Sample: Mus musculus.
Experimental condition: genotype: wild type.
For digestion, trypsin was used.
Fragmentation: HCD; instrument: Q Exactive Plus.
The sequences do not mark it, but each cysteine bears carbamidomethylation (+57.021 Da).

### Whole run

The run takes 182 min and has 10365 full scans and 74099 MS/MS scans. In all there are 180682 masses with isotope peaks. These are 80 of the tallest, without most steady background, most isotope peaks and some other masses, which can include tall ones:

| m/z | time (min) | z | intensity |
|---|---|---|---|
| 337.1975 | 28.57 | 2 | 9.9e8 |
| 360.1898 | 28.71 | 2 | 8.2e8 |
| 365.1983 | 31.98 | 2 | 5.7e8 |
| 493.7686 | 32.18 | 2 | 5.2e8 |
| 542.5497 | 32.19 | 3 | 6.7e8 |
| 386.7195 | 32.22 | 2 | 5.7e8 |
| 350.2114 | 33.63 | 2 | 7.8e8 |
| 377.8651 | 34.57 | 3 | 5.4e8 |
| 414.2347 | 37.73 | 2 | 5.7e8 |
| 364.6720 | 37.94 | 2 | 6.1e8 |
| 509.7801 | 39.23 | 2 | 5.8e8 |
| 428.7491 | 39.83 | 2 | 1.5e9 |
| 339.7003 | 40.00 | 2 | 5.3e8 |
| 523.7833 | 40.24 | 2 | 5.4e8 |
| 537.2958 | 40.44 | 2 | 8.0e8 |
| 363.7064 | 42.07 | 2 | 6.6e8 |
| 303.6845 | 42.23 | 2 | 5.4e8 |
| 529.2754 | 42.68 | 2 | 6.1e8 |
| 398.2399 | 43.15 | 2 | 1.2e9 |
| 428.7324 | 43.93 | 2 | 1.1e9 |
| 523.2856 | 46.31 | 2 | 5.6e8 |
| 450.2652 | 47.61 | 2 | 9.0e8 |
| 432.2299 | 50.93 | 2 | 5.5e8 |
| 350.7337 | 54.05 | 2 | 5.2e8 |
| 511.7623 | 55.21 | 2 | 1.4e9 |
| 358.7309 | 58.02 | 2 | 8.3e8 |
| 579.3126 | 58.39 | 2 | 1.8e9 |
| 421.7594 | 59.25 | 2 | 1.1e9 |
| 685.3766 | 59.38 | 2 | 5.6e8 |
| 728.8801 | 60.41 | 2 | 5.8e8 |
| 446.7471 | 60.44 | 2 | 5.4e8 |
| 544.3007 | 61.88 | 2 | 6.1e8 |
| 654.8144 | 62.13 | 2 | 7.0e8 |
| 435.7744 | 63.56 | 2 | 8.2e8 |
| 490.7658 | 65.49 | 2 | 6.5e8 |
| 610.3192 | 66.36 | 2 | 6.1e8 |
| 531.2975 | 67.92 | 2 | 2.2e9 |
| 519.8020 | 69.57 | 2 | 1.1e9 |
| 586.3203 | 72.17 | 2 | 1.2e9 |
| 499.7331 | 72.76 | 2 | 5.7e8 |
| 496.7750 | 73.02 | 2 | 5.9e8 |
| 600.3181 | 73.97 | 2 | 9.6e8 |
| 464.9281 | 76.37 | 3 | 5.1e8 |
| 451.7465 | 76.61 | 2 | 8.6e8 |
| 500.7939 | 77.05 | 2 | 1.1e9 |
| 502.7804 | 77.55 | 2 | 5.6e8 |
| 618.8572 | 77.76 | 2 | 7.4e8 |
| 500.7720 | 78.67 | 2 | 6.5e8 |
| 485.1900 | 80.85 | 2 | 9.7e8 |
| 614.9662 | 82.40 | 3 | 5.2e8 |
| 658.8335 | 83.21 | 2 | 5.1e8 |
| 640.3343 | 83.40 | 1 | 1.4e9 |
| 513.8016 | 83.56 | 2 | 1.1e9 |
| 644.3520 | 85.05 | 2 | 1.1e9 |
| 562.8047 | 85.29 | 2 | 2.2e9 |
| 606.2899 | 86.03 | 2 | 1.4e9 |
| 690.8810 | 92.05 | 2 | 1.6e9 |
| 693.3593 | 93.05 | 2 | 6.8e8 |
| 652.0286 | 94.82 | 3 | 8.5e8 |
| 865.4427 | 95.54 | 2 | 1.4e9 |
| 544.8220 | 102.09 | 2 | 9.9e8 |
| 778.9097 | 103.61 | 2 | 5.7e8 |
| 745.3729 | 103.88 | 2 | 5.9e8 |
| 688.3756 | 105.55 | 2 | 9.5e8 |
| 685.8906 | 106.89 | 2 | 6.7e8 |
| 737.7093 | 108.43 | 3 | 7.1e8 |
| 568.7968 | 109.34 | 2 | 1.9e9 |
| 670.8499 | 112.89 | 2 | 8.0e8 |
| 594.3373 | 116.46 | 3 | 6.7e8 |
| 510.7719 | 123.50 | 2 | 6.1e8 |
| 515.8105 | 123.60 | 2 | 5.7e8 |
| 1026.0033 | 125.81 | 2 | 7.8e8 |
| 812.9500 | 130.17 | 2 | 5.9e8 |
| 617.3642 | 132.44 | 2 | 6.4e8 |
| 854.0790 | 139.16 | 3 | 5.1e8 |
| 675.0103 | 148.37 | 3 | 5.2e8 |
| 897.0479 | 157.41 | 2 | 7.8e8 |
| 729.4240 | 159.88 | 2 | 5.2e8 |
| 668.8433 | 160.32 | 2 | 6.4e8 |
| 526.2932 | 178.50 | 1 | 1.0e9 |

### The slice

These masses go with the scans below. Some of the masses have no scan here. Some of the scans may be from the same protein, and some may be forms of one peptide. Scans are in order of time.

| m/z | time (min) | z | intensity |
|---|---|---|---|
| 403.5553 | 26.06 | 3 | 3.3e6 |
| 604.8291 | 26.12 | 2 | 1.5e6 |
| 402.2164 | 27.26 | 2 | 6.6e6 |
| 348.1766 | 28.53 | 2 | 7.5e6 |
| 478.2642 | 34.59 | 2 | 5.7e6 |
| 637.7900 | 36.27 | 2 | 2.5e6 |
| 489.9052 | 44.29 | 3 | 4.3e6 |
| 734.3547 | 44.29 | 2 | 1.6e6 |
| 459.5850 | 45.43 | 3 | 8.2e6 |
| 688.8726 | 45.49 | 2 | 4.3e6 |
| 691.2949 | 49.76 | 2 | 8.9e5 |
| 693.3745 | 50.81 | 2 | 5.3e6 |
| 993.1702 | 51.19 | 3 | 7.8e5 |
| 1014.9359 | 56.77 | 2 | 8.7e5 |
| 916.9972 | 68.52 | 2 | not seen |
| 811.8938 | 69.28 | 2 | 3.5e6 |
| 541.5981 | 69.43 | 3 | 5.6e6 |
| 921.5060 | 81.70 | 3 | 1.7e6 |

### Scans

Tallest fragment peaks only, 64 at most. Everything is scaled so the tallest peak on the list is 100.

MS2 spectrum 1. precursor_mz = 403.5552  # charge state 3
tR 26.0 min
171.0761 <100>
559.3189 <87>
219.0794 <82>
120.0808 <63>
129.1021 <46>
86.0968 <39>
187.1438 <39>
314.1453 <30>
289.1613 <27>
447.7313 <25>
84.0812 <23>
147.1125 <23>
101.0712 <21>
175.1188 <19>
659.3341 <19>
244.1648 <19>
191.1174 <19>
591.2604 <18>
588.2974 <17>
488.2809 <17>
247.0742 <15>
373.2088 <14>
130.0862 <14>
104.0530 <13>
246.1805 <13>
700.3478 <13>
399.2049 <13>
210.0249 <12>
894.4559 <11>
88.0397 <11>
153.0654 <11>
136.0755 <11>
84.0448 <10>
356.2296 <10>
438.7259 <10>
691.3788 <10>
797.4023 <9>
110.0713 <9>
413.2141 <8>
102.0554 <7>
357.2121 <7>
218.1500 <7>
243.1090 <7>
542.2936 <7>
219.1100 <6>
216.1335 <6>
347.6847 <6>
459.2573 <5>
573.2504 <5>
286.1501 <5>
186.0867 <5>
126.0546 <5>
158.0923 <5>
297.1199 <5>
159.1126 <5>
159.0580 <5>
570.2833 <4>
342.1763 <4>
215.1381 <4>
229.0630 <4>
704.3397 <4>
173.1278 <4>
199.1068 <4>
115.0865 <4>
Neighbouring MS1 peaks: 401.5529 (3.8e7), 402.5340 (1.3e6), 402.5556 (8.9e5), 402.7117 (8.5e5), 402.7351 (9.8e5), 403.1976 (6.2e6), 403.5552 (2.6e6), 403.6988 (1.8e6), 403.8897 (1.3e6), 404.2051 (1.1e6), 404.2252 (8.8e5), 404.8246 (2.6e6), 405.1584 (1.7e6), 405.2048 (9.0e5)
Top hit: VSKPPPTEPEK 90%
From: Protein piccolo (Pclo, Q9QYX7)
Annotation:
- imm(E-H2O), 84.0448
- imm(K-NH3), 84.0812
- imm(E), 102.0554
- y1-H2O, 129.1021
- y1-NH3, 130.0862
- y1, 147.1125
- a2, 159.1126
- y3, 373.2088
- y7^2+, 399.2049
- y8-H2O^2+, 438.7259
- y8^2+, 447.7313
- y6, 700.3478
- y7, 797.4023
- y8, 894.4559

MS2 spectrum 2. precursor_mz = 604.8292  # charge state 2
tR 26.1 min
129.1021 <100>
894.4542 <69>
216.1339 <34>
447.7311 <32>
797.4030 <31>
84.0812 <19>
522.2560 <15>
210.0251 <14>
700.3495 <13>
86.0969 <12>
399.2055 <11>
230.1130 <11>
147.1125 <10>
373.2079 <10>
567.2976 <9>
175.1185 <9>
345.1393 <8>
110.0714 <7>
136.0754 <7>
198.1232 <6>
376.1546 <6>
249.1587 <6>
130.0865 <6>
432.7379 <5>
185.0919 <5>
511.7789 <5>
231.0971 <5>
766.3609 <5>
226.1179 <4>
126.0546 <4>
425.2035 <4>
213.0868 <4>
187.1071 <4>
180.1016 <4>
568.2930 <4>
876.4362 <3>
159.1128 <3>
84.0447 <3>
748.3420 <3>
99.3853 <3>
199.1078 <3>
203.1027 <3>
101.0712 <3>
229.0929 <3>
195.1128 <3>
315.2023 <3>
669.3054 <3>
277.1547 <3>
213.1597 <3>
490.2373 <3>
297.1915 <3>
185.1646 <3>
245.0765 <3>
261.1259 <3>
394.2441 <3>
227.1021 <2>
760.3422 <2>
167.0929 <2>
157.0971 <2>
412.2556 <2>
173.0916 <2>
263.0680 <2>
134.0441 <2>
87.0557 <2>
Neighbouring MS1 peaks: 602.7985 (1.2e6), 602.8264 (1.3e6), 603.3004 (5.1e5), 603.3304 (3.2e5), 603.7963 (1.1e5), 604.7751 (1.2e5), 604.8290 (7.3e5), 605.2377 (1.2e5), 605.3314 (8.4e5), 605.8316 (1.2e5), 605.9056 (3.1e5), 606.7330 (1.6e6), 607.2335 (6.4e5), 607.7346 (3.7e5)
Same neutral mass as scan 1, in a different charge state and at about the same time. Shared peaks include that scan's y1, y3, y6, y7, y7^2+, y8 and y8^2+.
Top hit: VSKPPPTEPEK 99%
From: Protein piccolo (Pclo, Q9QYX7)
Annotation:
- imm(E-H2O), 84.0447
- imm(K-NH3), 84.0812
- y1-H2O, 129.1021
- y1-NH3, 130.0865
- y1, 147.1125
- a2, 159.1128
- b2, 187.1071
- b3-H2O, 297.1915
- b3, 315.2023
- y3, 373.2079
- b4-H2O, 394.2441
- y7^2+, 399.2055
- b4, 412.2556
- internal-PPTE, 425.2035
- y8^2+, 447.7311
- y9^2+, 511.7789
- internal-PPPTE, 522.2560
- y6, 700.3495
- y7, 797.4030
- y8, 894.4542

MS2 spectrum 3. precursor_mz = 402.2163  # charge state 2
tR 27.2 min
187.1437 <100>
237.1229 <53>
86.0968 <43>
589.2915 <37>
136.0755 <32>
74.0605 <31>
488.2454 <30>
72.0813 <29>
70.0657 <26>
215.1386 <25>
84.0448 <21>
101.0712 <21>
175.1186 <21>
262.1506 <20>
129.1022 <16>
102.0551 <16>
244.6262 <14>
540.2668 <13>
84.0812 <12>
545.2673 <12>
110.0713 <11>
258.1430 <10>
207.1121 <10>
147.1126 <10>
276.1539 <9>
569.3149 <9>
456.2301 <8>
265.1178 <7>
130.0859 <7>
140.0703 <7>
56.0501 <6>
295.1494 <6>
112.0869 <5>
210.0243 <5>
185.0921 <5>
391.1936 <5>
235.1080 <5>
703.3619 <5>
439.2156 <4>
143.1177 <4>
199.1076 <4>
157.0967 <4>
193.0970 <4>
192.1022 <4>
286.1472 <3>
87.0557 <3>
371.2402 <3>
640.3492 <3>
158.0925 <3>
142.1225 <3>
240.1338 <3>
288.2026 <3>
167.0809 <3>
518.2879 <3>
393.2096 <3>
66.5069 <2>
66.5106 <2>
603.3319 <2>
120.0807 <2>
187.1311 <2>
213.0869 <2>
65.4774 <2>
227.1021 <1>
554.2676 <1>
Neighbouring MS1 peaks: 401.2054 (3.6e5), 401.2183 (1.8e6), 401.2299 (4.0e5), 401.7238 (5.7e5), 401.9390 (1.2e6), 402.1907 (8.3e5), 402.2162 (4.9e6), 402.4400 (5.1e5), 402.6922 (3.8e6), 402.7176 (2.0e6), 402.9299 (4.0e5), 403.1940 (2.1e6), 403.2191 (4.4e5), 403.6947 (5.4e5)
Top hit: TITPESR 99%
From: Protein piccolo (Pclo, Q9QYX7)
Annotation:
- imm(P), 70.0657
- a1, 74.0605
- imm(E-H2O), 84.0448
- imm(L/I), 86.0968
- imm(E), 102.0551
- imm(R-NH3), 112.0869
- y1-NH3, 158.0925
- y1, 175.1186
- a2, 187.1437
- internal-TP, 199.1076
- b2, 215.1386
- internal-PE, 227.1021
- y4^2+, 244.6262
- y2, 262.1506
- y5-H2O^2+, 286.1472
- y5^2+, 295.1494
- y3, 391.1936
- parent-H2O^2+, 393.2096
- y4, 488.2454
- y5, 589.2915

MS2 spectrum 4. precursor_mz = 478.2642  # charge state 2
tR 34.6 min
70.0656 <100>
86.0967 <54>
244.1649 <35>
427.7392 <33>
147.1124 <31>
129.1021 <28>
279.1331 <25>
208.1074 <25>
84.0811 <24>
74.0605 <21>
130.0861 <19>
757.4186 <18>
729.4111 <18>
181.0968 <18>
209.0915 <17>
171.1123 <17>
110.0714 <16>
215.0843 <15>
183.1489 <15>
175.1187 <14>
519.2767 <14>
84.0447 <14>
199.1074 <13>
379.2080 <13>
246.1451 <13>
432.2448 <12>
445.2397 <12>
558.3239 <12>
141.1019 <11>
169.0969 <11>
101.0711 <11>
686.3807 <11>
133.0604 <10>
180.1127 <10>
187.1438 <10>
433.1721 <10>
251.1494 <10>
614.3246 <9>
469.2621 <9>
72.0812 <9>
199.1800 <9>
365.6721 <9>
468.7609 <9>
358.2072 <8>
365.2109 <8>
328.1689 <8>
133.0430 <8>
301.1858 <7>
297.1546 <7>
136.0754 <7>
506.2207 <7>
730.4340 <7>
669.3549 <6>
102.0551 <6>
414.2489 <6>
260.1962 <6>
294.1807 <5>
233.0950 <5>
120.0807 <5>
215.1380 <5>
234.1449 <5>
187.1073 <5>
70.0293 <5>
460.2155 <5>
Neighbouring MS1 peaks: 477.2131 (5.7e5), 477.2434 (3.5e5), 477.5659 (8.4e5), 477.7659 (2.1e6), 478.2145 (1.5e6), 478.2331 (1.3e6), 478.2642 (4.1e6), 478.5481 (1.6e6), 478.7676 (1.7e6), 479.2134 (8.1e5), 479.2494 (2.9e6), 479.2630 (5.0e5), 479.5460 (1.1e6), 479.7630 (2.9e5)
Top hit: TPAQLSGPGK 99%
From: Protein piccolo (Pclo, Q9QYX7)
Annotation:
- imm(P), 70.0656
- a1, 74.0605
- imm(Q-NH3), 84.0447
- imm(K-NH3), 84.0811
- imm(L/I), 86.0967
- imm(Q), 101.0711
- y1-H2O, 129.1021
- y1-NH3, 130.0861
- internal-PA-CO, 141.1019
- y1, 147.1124
- internal-PA, 169.0969
- a2, 171.1123
- b2-H2O, 181.0968
- y2-NH3, 187.1073
- b2, 199.1074
- internal-PAQ, 297.1546
- y3, 301.1858
- y4, 358.2072
- y9^2+, 427.7392
- y5, 445.2397
- parent-H2O^2+, 469.2621
- y6, 558.3239
- y7-NH3, 669.3549
- y7, 686.3807
- y8, 757.4186

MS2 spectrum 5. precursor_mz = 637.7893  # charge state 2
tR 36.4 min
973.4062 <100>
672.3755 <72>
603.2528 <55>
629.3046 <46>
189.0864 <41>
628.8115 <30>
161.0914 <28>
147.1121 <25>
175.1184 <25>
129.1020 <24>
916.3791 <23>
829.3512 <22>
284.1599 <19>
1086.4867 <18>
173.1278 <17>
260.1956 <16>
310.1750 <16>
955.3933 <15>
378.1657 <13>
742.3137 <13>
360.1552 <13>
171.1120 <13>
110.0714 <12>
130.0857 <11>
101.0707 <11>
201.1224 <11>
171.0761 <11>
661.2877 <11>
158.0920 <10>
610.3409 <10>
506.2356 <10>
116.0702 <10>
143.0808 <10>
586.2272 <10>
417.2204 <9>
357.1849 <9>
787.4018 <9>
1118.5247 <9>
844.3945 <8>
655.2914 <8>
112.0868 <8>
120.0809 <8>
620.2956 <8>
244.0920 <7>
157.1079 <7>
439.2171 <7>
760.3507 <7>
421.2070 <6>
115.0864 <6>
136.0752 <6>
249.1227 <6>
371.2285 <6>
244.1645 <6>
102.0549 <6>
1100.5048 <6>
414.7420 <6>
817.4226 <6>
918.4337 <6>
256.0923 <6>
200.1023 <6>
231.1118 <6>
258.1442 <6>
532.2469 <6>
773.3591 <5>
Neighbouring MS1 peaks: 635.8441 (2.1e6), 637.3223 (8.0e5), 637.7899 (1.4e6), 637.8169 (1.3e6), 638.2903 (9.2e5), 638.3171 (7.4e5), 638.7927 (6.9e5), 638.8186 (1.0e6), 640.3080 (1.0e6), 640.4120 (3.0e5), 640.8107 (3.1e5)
Top hit: TSIGSSSSEEYK 99%
From: Protein piccolo (Pclo, Q9QYX7)
Annotation:
- imm(E), 102.0549
- y1-H2O, 129.1020
- y1-NH3, 130.0857
- imm(Y), 136.0752
- y1, 147.1121
- a2, 161.0914
- b2-H2O, 171.0761
- b2, 189.0864
- internal-SIG, 258.1442
- b3-H2O, 284.1599
- y2, 310.1750
- y3-H2O, 421.2070
- y3, 439.2171
- y5, 655.2914
- y6, 742.3137
- y7, 829.3512
- y8, 916.3791
- y9-H2O, 955.3933
- y9, 973.4062
- y10, 1086.4867

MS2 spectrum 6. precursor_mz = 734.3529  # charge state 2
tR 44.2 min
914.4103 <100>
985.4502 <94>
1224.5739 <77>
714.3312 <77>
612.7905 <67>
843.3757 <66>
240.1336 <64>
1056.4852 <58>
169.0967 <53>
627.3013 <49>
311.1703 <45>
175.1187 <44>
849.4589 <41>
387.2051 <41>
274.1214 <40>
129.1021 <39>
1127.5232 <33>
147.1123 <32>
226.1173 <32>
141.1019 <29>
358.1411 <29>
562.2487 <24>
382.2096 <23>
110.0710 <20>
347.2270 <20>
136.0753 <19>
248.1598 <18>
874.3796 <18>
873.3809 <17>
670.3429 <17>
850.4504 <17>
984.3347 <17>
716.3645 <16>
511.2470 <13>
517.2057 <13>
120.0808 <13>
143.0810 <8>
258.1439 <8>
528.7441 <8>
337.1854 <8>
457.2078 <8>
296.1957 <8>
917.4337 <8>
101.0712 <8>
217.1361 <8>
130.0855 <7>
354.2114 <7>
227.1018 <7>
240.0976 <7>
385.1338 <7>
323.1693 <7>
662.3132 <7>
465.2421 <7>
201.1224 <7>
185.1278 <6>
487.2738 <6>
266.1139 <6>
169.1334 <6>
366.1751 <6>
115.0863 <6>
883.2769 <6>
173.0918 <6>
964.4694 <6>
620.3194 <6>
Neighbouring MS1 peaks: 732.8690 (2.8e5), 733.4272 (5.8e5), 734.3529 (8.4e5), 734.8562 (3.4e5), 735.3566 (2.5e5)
Top hit: GSVPAAAAESPSMHR 99%
From: Protein piccolo (Pclo, Q9QYX7)
Annotation:
- imm(H), 110.0710
- internal-AA-CO, 115.0863
- internal-PA-CO, 141.1019
- internal-AA, 143.0810
- internal-PA, 169.0967
- y1, 175.1187
- b3-H2O, 226.1173
- internal-PAA, 240.1336
- internal-PAAA, 311.1703
- b4-H2O, 323.1693
- internal-PAAAA, 382.2096
- b6-H2O, 465.2421
- internal-PAAAAE, 511.2470
- y10^2+, 528.7441
- y12^2+, 612.7905
- y5, 627.3013
- y6, 714.3312
- y7, 843.3757
- y8, 914.4103
- y9, 985.4502
- y10, 1056.4852
- y11, 1127.5232
- y12, 1224.5739

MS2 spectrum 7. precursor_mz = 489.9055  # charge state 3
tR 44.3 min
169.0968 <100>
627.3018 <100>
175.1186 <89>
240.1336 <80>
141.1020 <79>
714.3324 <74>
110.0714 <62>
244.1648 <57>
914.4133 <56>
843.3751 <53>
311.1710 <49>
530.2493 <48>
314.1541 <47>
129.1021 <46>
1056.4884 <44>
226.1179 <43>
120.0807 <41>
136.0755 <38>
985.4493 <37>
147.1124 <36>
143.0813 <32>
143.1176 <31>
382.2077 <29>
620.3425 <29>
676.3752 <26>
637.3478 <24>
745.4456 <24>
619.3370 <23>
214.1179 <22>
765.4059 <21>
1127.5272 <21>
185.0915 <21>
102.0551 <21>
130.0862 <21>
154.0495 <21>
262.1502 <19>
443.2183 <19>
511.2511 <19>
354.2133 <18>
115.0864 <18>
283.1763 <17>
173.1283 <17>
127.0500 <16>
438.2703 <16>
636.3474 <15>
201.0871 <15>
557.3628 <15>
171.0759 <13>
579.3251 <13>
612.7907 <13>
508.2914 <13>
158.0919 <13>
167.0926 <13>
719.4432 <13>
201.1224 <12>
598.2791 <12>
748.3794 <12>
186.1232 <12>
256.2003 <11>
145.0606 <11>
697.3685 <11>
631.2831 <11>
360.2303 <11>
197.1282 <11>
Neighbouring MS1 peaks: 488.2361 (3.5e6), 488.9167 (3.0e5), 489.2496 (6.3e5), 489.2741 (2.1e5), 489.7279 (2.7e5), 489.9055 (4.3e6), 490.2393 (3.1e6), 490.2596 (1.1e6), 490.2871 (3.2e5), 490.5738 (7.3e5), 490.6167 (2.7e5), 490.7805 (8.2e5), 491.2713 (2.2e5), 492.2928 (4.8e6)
The same neutral mass as scan 6, at another charge and at about the same time. Shared peaks include that scan's y5, y6, y7, y8, y9, y10, y11 and y12^2+.
Top hit: GSVPAAAAESPSMHR 99%
From: Protein piccolo (Pclo, Q9QYX7)
Annotation:
- imm(E), 102.0551
- imm(H), 110.0714
- b2-H2O, 127.0500
- b2, 145.0606
- y1-NH3, 158.0919
- y1, 175.1186
- internal-AAA, 214.1179
- b3-H2O, 226.1179
- internal-PAA, 240.1336
- internal-PAAA, 311.1710
- y5^2+, 314.1541
- internal-PAAAA, 382.2077
- y3, 443.2183
- internal-PAAAAE, 511.2511
- y4, 530.2493
- y12^2+, 612.7907
- y5, 627.3018
- y6, 714.3324
- y7, 843.3751
- y8, 914.4133
- y9, 985.4493
- y10, 1056.4884
- y11, 1127.5272

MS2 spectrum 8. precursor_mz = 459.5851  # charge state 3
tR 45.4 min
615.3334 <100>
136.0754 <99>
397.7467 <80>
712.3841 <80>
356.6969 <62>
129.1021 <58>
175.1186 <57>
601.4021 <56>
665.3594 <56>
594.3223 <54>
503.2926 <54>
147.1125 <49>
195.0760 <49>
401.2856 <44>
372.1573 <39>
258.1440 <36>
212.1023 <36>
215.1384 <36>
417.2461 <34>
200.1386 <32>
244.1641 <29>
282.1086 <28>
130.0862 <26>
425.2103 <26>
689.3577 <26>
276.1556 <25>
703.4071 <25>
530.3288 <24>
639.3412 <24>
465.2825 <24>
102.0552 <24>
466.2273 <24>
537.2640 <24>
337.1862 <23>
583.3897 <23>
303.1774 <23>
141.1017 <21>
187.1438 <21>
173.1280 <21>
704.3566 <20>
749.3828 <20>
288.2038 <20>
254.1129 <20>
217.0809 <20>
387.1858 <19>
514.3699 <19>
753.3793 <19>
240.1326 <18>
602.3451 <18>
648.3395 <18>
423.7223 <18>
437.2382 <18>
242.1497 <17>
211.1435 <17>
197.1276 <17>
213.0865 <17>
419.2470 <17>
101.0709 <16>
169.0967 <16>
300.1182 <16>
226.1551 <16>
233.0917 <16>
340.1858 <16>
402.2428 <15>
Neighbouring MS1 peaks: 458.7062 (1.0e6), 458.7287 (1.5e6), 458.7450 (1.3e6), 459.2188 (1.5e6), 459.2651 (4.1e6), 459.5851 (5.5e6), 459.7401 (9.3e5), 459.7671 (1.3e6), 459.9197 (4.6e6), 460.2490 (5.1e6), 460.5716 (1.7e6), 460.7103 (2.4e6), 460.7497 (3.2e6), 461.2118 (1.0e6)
Top hit: KPPAAEAPPLEEK 99%
From: Protein piccolo (Pclo, Q9QYX7)
Annotation:
- imm(E), 102.0552
- y1-H2O, 129.1021
- y1-NH3, 130.0862
- y1, 147.1125
- b2, 226.1551
- internal-PAA, 240.1326
- y2-H2O, 258.1440
- y2, 276.1556
- internal-PPAA, 337.1862
- internal-PLE, 340.1858
- y6^2+, 356.6969
- y3-H2O, 387.1858
- internal-PPLE, 437.2382
- b5, 465.2825
- internal-PPAAE, 466.2273
- internal-PPAAEA, 537.2640
- b6, 594.3223
- y5, 615.3334
- b7-NH3, 648.3395
- b7, 665.3594
- y6, 712.3841

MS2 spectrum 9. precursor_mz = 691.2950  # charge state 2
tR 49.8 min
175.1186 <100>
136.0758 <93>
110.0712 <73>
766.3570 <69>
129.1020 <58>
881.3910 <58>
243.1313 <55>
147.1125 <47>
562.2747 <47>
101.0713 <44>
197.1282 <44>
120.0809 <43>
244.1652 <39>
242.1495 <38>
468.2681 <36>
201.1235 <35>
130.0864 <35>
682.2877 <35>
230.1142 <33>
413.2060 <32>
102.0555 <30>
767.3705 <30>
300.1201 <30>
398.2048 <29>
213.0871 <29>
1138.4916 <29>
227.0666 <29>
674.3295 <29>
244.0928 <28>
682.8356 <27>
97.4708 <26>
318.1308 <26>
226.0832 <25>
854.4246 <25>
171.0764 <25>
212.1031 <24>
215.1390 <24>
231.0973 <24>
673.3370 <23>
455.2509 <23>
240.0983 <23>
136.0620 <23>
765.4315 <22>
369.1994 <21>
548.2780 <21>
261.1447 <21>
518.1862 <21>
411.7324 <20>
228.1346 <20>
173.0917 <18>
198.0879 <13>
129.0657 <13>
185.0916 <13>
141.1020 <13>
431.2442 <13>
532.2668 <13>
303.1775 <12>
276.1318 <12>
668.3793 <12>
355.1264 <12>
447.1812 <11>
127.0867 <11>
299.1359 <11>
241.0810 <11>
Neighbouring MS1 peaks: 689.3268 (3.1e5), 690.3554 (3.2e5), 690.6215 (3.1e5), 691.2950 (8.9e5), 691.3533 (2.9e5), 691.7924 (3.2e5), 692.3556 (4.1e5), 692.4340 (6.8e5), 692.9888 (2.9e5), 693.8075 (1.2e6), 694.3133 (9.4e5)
Top hit: QDEQN[Deamidated]GFMQQR 99%
From: Protein piccolo (Pclo, Q9QYX7)
Annotation:
- a1, 101.0713
- imm(E), 102.0555
- imm(F), 120.0809
- y1, 175.1186
- b2-H2O, 226.0832
- b2-NH3, 227.0666
- b2, 244.0928
- y2, 303.1775
- b3-H2O, 355.1264
- y4, 562.2747
- parent-H2O^2+, 682.2877
- y6, 766.3570
- y7, 881.3910
- y9, 1138.4916

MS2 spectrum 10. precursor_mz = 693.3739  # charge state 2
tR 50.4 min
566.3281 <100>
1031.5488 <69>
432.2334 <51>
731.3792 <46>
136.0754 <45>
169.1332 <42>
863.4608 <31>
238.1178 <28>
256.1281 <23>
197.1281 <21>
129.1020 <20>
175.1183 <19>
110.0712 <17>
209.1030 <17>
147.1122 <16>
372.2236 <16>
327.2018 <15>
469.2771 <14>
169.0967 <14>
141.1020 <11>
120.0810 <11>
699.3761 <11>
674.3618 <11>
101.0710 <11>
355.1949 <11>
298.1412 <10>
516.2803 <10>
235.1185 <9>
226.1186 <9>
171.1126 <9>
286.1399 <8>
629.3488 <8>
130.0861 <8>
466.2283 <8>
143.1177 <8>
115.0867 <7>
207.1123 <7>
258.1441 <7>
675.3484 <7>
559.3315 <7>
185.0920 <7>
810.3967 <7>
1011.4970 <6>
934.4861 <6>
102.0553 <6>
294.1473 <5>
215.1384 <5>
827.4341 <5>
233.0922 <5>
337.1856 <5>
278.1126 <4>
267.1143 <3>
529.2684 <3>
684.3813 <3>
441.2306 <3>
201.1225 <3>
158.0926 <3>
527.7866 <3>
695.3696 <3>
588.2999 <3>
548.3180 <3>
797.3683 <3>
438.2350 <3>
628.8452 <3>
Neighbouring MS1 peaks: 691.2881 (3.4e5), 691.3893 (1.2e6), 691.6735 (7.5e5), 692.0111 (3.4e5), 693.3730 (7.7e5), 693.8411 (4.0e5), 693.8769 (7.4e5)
Top hit: ASPVPAPAEPPPQK 99%
From: Protein piccolo (Pclo, Q9QYX7)
Annotation:
- imm(Q), 101.0710
- imm(E), 102.0553
- y1-H2O, 129.1020
- y1-NH3, 130.0861
- internal-PA-CO, 141.1020
- y1, 147.1122
- internal-PA, 169.0967
- internal-PV-CO, 169.1332
- internal-SP, 185.0920
- internal-PV, 197.1281
- internal-PQ, 226.1186
- b3-H2O, 238.1178
- b3, 256.1281
- y2-NH3, 258.1441
- internal-PAE, 298.1412
- a4, 327.2018
- b4-H2O, 337.1856
- b4, 355.1949
- y3, 372.2236
- y8^2+, 432.2334
- internal-PAPAE, 466.2283
- y4, 469.2771
- y10^2+, 516.2803
- y5, 566.3281
- y6, 695.3696
- y8, 863.4608
- y10, 1031.5488

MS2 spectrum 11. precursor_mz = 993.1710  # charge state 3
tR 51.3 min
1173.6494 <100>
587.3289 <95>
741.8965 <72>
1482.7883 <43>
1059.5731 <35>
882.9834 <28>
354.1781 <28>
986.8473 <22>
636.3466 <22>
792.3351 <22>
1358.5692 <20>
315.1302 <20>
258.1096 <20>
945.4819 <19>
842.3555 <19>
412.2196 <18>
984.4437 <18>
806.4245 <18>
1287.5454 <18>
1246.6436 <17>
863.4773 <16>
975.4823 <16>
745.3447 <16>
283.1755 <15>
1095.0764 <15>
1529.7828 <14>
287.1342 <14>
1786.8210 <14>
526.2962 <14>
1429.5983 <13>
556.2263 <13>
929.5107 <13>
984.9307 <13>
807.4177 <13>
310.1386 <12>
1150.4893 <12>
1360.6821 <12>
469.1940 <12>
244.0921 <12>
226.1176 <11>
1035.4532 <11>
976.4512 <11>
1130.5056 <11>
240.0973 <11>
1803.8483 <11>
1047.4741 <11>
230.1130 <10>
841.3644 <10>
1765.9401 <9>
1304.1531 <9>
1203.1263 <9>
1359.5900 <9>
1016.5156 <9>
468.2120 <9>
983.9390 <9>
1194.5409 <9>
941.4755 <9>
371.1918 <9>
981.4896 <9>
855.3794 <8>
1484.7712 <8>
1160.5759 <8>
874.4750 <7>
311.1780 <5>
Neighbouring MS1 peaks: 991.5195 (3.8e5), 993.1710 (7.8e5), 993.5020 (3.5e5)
Top hit: QELDSSQAPQQPGKPPDPGRPPQHGLSK via the M+1 peak 80%; or QELDSSQ[Deamidated]APQQPGKPPDPGRPPQHGLSK 10%
The extra dalton could be deamidation or an isotope peak.
From: Protein piccolo (Pclo, Q9QYX7)
Annotation, taking the likeliest candidate:
- internal-PQ, 226.1176
- a2, 230.1130
- b2-H2O, 240.0973
- b2, 258.1096
- internal-PGK, 283.1755
- internal-SQA, 287.1342
- internal-PPD, 310.1386
- internal-PQQ, 354.1781
- b3, 371.1918
- b4-H2O, 468.2120
- b4-NH3, 469.1940
- b5-NH3, 556.2263
- y11^2+, 587.3289
- internal-PQQPGK, 636.3466
- y14^2+, 741.8965
- b8-H2O, 841.3644
- b8-NH3, 842.3555
- y8, 863.4773
- y17-NH3^2+, 874.4750
- y17^2+, 882.9834
- parent-H2O^3+, 986.8473
- y20^2+, 1059.5731
- y21^2+, 1095.0764
- y11, 1173.6494
- b11-H2O, 1194.5409
- y14, 1482.7883
- b17-NH3, 1786.8210
- b17, 1803.8483

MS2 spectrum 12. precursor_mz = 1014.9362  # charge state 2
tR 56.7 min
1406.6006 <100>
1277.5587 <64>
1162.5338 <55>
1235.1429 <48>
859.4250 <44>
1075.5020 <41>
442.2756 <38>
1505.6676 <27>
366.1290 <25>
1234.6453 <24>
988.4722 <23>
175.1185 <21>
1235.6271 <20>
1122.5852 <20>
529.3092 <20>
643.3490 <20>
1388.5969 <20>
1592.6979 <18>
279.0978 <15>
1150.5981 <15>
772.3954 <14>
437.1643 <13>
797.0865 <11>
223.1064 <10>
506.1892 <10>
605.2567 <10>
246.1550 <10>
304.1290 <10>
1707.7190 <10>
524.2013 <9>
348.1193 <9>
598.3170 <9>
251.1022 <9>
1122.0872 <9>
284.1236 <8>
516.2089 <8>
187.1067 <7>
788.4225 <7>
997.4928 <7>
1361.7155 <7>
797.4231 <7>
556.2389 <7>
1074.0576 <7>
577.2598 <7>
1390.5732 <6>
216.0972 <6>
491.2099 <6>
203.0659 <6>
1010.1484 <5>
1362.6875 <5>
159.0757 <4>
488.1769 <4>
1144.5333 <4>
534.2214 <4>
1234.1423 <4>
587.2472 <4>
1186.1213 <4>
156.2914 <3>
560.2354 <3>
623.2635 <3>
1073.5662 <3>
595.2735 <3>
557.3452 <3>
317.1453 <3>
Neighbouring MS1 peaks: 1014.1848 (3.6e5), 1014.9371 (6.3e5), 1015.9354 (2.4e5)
Top hit: ASYDSVEDSSESENSPVAR 99%
From: Protein piccolo (Pclo, Q9QYX7)
Annotation:
- b2, 159.0757
- y1, 175.1185
- internal-SV, 187.1067
- internal-DS, 203.0659
- internal-SY-CO, 223.1064
- y2, 246.1550
- internal-SY, 251.1022
- internal-YD, 279.0978
- b3-H2O, 304.1290
- internal-SYD-H2O, 348.1193
- internal-SYD, 366.1290
- b4, 437.1643
- y4, 442.2756
- b5-H2O, 506.1892
- b5, 524.2013
- y5, 529.3092
- a6, 595.2735
- b6-H2O, 605.2567
- b6, 623.2635
- y6, 643.3490
- y7, 772.3954
- y8, 859.4250
- y9, 988.4722
- y10, 1075.5020
- y11-H2O, 1144.5333
- y11, 1162.5338
- y12, 1277.5587
- y13-H2O, 1388.5969
- y13, 1406.6006
- y14, 1505.6676
- y15, 1592.6979
- y16, 1707.7190

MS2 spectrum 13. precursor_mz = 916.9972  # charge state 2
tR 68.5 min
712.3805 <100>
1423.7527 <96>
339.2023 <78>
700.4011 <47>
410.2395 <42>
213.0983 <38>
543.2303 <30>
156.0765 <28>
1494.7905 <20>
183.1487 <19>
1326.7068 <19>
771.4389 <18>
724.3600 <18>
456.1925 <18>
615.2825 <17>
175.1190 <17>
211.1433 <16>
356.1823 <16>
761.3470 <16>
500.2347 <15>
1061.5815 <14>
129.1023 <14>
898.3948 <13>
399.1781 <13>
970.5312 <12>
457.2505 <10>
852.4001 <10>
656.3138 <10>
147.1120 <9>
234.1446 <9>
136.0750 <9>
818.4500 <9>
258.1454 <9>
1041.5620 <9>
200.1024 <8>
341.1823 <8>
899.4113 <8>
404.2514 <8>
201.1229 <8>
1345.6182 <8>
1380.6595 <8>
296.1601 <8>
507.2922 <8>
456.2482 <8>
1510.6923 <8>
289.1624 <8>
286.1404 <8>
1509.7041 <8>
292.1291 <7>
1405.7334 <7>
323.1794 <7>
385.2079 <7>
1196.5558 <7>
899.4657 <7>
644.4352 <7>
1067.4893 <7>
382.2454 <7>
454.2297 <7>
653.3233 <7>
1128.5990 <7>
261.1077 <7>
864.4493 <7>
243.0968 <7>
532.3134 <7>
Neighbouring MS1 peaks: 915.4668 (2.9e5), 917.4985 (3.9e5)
Top hit: PLQAPPTSAAQAPAQGLSK 99%
From: Protein piccolo (Pclo, Q9QYX7)
Annotation:
- y1-H2O, 129.1023
- y1, 147.1120
- a2, 183.1487
- internal-QA, 200.1024
- internal-LS, 201.1229
- b2, 211.1433
- y2, 234.1446
- internal-GLS, 258.1454
- internal-PTS, 286.1404
- internal-PPT, 296.1601
- b3, 339.2023
- a4, 382.2454
- y4, 404.2514
- b4, 410.2395
- internal-PPTSA, 454.2297
- b5, 507.2922
- y5, 532.3134
- y7, 700.4011
- y15^2+, 712.3805
- y8, 771.4389
- y10, 970.5312
- y11, 1041.5620
- y12, 1128.5990
- y14, 1326.7068
- y15-H2O, 1405.7334
- y15, 1423.7527
- y16, 1494.7905

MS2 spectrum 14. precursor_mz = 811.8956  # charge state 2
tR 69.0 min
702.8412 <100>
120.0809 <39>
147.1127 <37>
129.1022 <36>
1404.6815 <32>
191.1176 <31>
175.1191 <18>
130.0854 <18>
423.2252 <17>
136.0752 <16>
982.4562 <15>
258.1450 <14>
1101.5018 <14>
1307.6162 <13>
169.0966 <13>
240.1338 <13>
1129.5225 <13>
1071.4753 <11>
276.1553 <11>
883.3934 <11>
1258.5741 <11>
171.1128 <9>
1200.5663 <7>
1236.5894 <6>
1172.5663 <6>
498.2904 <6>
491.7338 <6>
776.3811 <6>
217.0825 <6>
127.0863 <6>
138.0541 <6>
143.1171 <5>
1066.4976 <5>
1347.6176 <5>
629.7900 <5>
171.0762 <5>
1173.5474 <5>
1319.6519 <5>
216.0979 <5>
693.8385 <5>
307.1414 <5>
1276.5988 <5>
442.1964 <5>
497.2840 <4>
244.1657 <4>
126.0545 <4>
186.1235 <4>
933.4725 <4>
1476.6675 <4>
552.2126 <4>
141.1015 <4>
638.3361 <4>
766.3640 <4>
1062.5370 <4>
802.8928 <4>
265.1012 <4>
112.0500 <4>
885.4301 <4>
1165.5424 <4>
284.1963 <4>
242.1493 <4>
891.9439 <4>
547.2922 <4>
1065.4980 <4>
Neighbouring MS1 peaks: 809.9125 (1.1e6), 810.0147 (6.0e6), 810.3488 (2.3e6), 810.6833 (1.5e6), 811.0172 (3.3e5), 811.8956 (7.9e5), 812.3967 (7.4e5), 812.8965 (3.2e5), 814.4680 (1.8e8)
Top hit: AFPAANERDEVFEK 99%
From: Protein piccolo (Pclo, Q9QYX7)
Annotation:
- imm(F), 120.0809
- y1-H2O, 129.1022
- y1-NH3, 130.0854
- internal-PA-CO, 141.1015
- y1, 147.1127
- internal-PA, 169.0966
- a2, 191.1176
- internal-PAA, 240.1338
- y2-H2O, 258.1450
- y2, 276.1553
- y3, 423.2252
- y12-H2O^2+, 693.8385
- y12^2+, 702.8412
- y6, 766.3640
- y13^2+, 776.3811
- parent-H2O^2+, 802.8928
- b10, 1101.5018
- y9, 1165.5424
- a11, 1172.5663
- b11, 1200.5663
- y10, 1236.5894
- y11, 1307.6162
- b12, 1347.6176
- y12, 1404.6815
- b13, 1476.6675

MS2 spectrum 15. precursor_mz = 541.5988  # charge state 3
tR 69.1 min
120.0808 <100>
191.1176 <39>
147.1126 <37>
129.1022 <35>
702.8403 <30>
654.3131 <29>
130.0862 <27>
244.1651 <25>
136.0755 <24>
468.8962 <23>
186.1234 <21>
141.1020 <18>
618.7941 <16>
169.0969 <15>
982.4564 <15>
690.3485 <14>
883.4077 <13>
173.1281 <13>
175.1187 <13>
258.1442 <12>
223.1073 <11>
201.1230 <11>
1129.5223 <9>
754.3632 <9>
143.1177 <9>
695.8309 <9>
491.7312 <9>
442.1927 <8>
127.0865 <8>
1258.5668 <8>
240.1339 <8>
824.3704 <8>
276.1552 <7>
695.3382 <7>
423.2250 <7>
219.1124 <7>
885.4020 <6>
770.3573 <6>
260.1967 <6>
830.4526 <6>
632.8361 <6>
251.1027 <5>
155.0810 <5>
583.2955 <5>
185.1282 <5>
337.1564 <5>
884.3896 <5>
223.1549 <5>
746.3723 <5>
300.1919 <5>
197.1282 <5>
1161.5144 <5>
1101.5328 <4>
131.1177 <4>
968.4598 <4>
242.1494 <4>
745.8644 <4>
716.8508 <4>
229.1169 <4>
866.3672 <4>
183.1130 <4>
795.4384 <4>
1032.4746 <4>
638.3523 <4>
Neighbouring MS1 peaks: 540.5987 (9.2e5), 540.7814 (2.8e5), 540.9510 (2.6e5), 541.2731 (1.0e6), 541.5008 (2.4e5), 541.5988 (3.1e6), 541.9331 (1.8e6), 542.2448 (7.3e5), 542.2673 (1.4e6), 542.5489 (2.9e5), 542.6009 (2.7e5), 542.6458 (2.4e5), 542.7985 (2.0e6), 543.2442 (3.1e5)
The same neutral mass as scan 14, at another charge and at about the same time. Shared peaks include scan 14's y1, y2, y3 and y12^2+.
Top hit: AFPAANERDEVFEK 90%
From: Protein piccolo (Pclo, Q9QYX7)
Annotation:
- imm(F), 120.0808
- y1-H2O, 129.1022
- y1-NH3, 130.0862
- y1, 147.1126
- a2, 191.1176
- b2, 219.1124
- internal-PAA, 240.1339
- y2-H2O, 258.1442
- y2, 276.1552
- y3, 423.2250
- y12^3+, 468.8962
- y10^2+, 618.7941
- y11^2+, 654.3131
- y12^2+, 702.8403

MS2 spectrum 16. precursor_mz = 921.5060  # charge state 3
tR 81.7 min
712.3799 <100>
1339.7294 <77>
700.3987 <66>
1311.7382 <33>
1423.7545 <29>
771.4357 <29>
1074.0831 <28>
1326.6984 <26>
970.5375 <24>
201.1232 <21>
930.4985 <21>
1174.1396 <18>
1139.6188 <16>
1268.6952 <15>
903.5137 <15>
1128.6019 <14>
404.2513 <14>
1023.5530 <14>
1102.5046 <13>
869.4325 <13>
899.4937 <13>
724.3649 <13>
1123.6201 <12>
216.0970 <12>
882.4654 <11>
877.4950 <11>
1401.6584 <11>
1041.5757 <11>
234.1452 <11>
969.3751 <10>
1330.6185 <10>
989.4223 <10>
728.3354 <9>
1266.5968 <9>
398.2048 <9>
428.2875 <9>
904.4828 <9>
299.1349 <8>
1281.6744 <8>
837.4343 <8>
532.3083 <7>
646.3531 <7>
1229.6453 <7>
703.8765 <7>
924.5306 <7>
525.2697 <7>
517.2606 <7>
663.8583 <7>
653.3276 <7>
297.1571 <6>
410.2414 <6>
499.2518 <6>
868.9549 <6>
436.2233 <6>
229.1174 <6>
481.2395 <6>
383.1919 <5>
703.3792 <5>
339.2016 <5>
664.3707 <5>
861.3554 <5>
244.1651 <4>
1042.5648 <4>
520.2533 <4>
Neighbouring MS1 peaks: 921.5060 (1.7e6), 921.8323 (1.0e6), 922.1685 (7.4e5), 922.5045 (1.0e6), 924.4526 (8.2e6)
Relative to scan 13, this peptide measures about 929.52 Da heavier. Recurring here: scan 13's y7, y8, y10, y11, y12, y14, y15 and y15^2+. Moved by the same mass: that scan's b3 to 1268.6952 (b12 here), b4 to 1339.7294 (b13 here).
Top hit: SISQTVTGRPLQAPPTSAAQAPAQGLSK 90%
From: Protein piccolo (Pclo, Q9QYX7)
Annotation:
- b2, 201.1232
- internal-SQ, 216.0970
- y2, 234.1452
- internal-QAP, 297.1571
- internal-PLQ, 339.2016
- internal-PPTS, 383.1919
- b4-H2O, 398.2048
- y4, 404.2513
- internal-PLQA, 410.2414
- b5-H2O, 499.2518
- b5, 517.2606
- internal-PPTSAA, 525.2697
- y5, 532.3083
- y14^2+, 663.8583
- y7, 700.3987
- y15-H2O^2+, 703.3792
- y15-H2O^2+ iso1, 703.8765
- y15^2+, 712.3799
- y8, 771.4357
- y9-NH3, 882.4654
- y9, 899.4937
- b9, 930.4985
- y10, 970.5375
- y21^2+, 1023.5530
- y11, 1041.5757
- y22^2+, 1074.0831
- y23^2+, 1123.6201
- y12, 1128.6019
- y24^2+, 1174.1396
- y13, 1229.6453
- b12, 1268.6952
- y26^2+, 1281.6744
- a13, 1311.7382
- y14, 1326.6984
- b13, 1339.7294
- y15, 1423.7545
Apparently also in the isolation window: AIEQADLLQEEDESPR (2+, m/z 921.94): y7 861.3554, y8 989.4223, y9 1102.5046, y11 1330.6185

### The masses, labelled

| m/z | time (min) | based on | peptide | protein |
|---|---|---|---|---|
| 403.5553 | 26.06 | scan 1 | VSKPPPTEPEK | Pclo |
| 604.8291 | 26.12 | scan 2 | VSKPPPTEPEK | Pclo |
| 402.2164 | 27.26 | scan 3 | TITPESR | Pclo |
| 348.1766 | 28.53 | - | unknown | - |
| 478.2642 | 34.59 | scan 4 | TPAQLSGPGK | Pclo |
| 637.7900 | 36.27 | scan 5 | TSIGSSSSEEYK | Pclo |
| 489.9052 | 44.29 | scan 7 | GSVPAAAAESPSMHR | Pclo |
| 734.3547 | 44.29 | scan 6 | GSVPAAAAESPSMHR | Pclo |
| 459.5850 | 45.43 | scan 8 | KPPAAEAPPLEEK | Pclo |
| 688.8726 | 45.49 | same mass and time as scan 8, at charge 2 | KPPAAEAPPLEEK | Pclo |
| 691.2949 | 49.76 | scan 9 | QDEQN[Deamidated]GFMQQR | Pclo |
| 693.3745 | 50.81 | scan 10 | ASPVPAPAEPPPQK | Pclo |
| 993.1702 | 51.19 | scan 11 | QELDSSQAPQQPGKPPDPGRPPQHGLSK via the M+1 peak (uncertain) | Pclo |
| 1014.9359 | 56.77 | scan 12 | ASYDSVEDSSESENSPVAR | Pclo |
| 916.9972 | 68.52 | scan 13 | PLQAPPTSAAQAPAQGLSK | Pclo |
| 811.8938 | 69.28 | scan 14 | AFPAANERDEVFEK | Pclo |
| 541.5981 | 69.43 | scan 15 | AFPAANERDEVFEK | Pclo |
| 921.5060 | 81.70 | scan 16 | SISQTVTGRPLQAPPTSAAQAPAQGLSK | Pclo |

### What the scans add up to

- Scans 1, 2, 3, 4, 5, 6, 7, 8, 9, 10, 11, 12, 13, 14, 15 and 16: 13 peptides of Protein piccolo (Pclo, Q9QYX7). These scans cover residues 66-80, 82-109, 374-383, 502-529, 970-980, 1072-1085, 1163-1175, 1443-1461, 1466-1477, 1865-1878, 1912-1922 and 2184-2190 of its 5068 residues.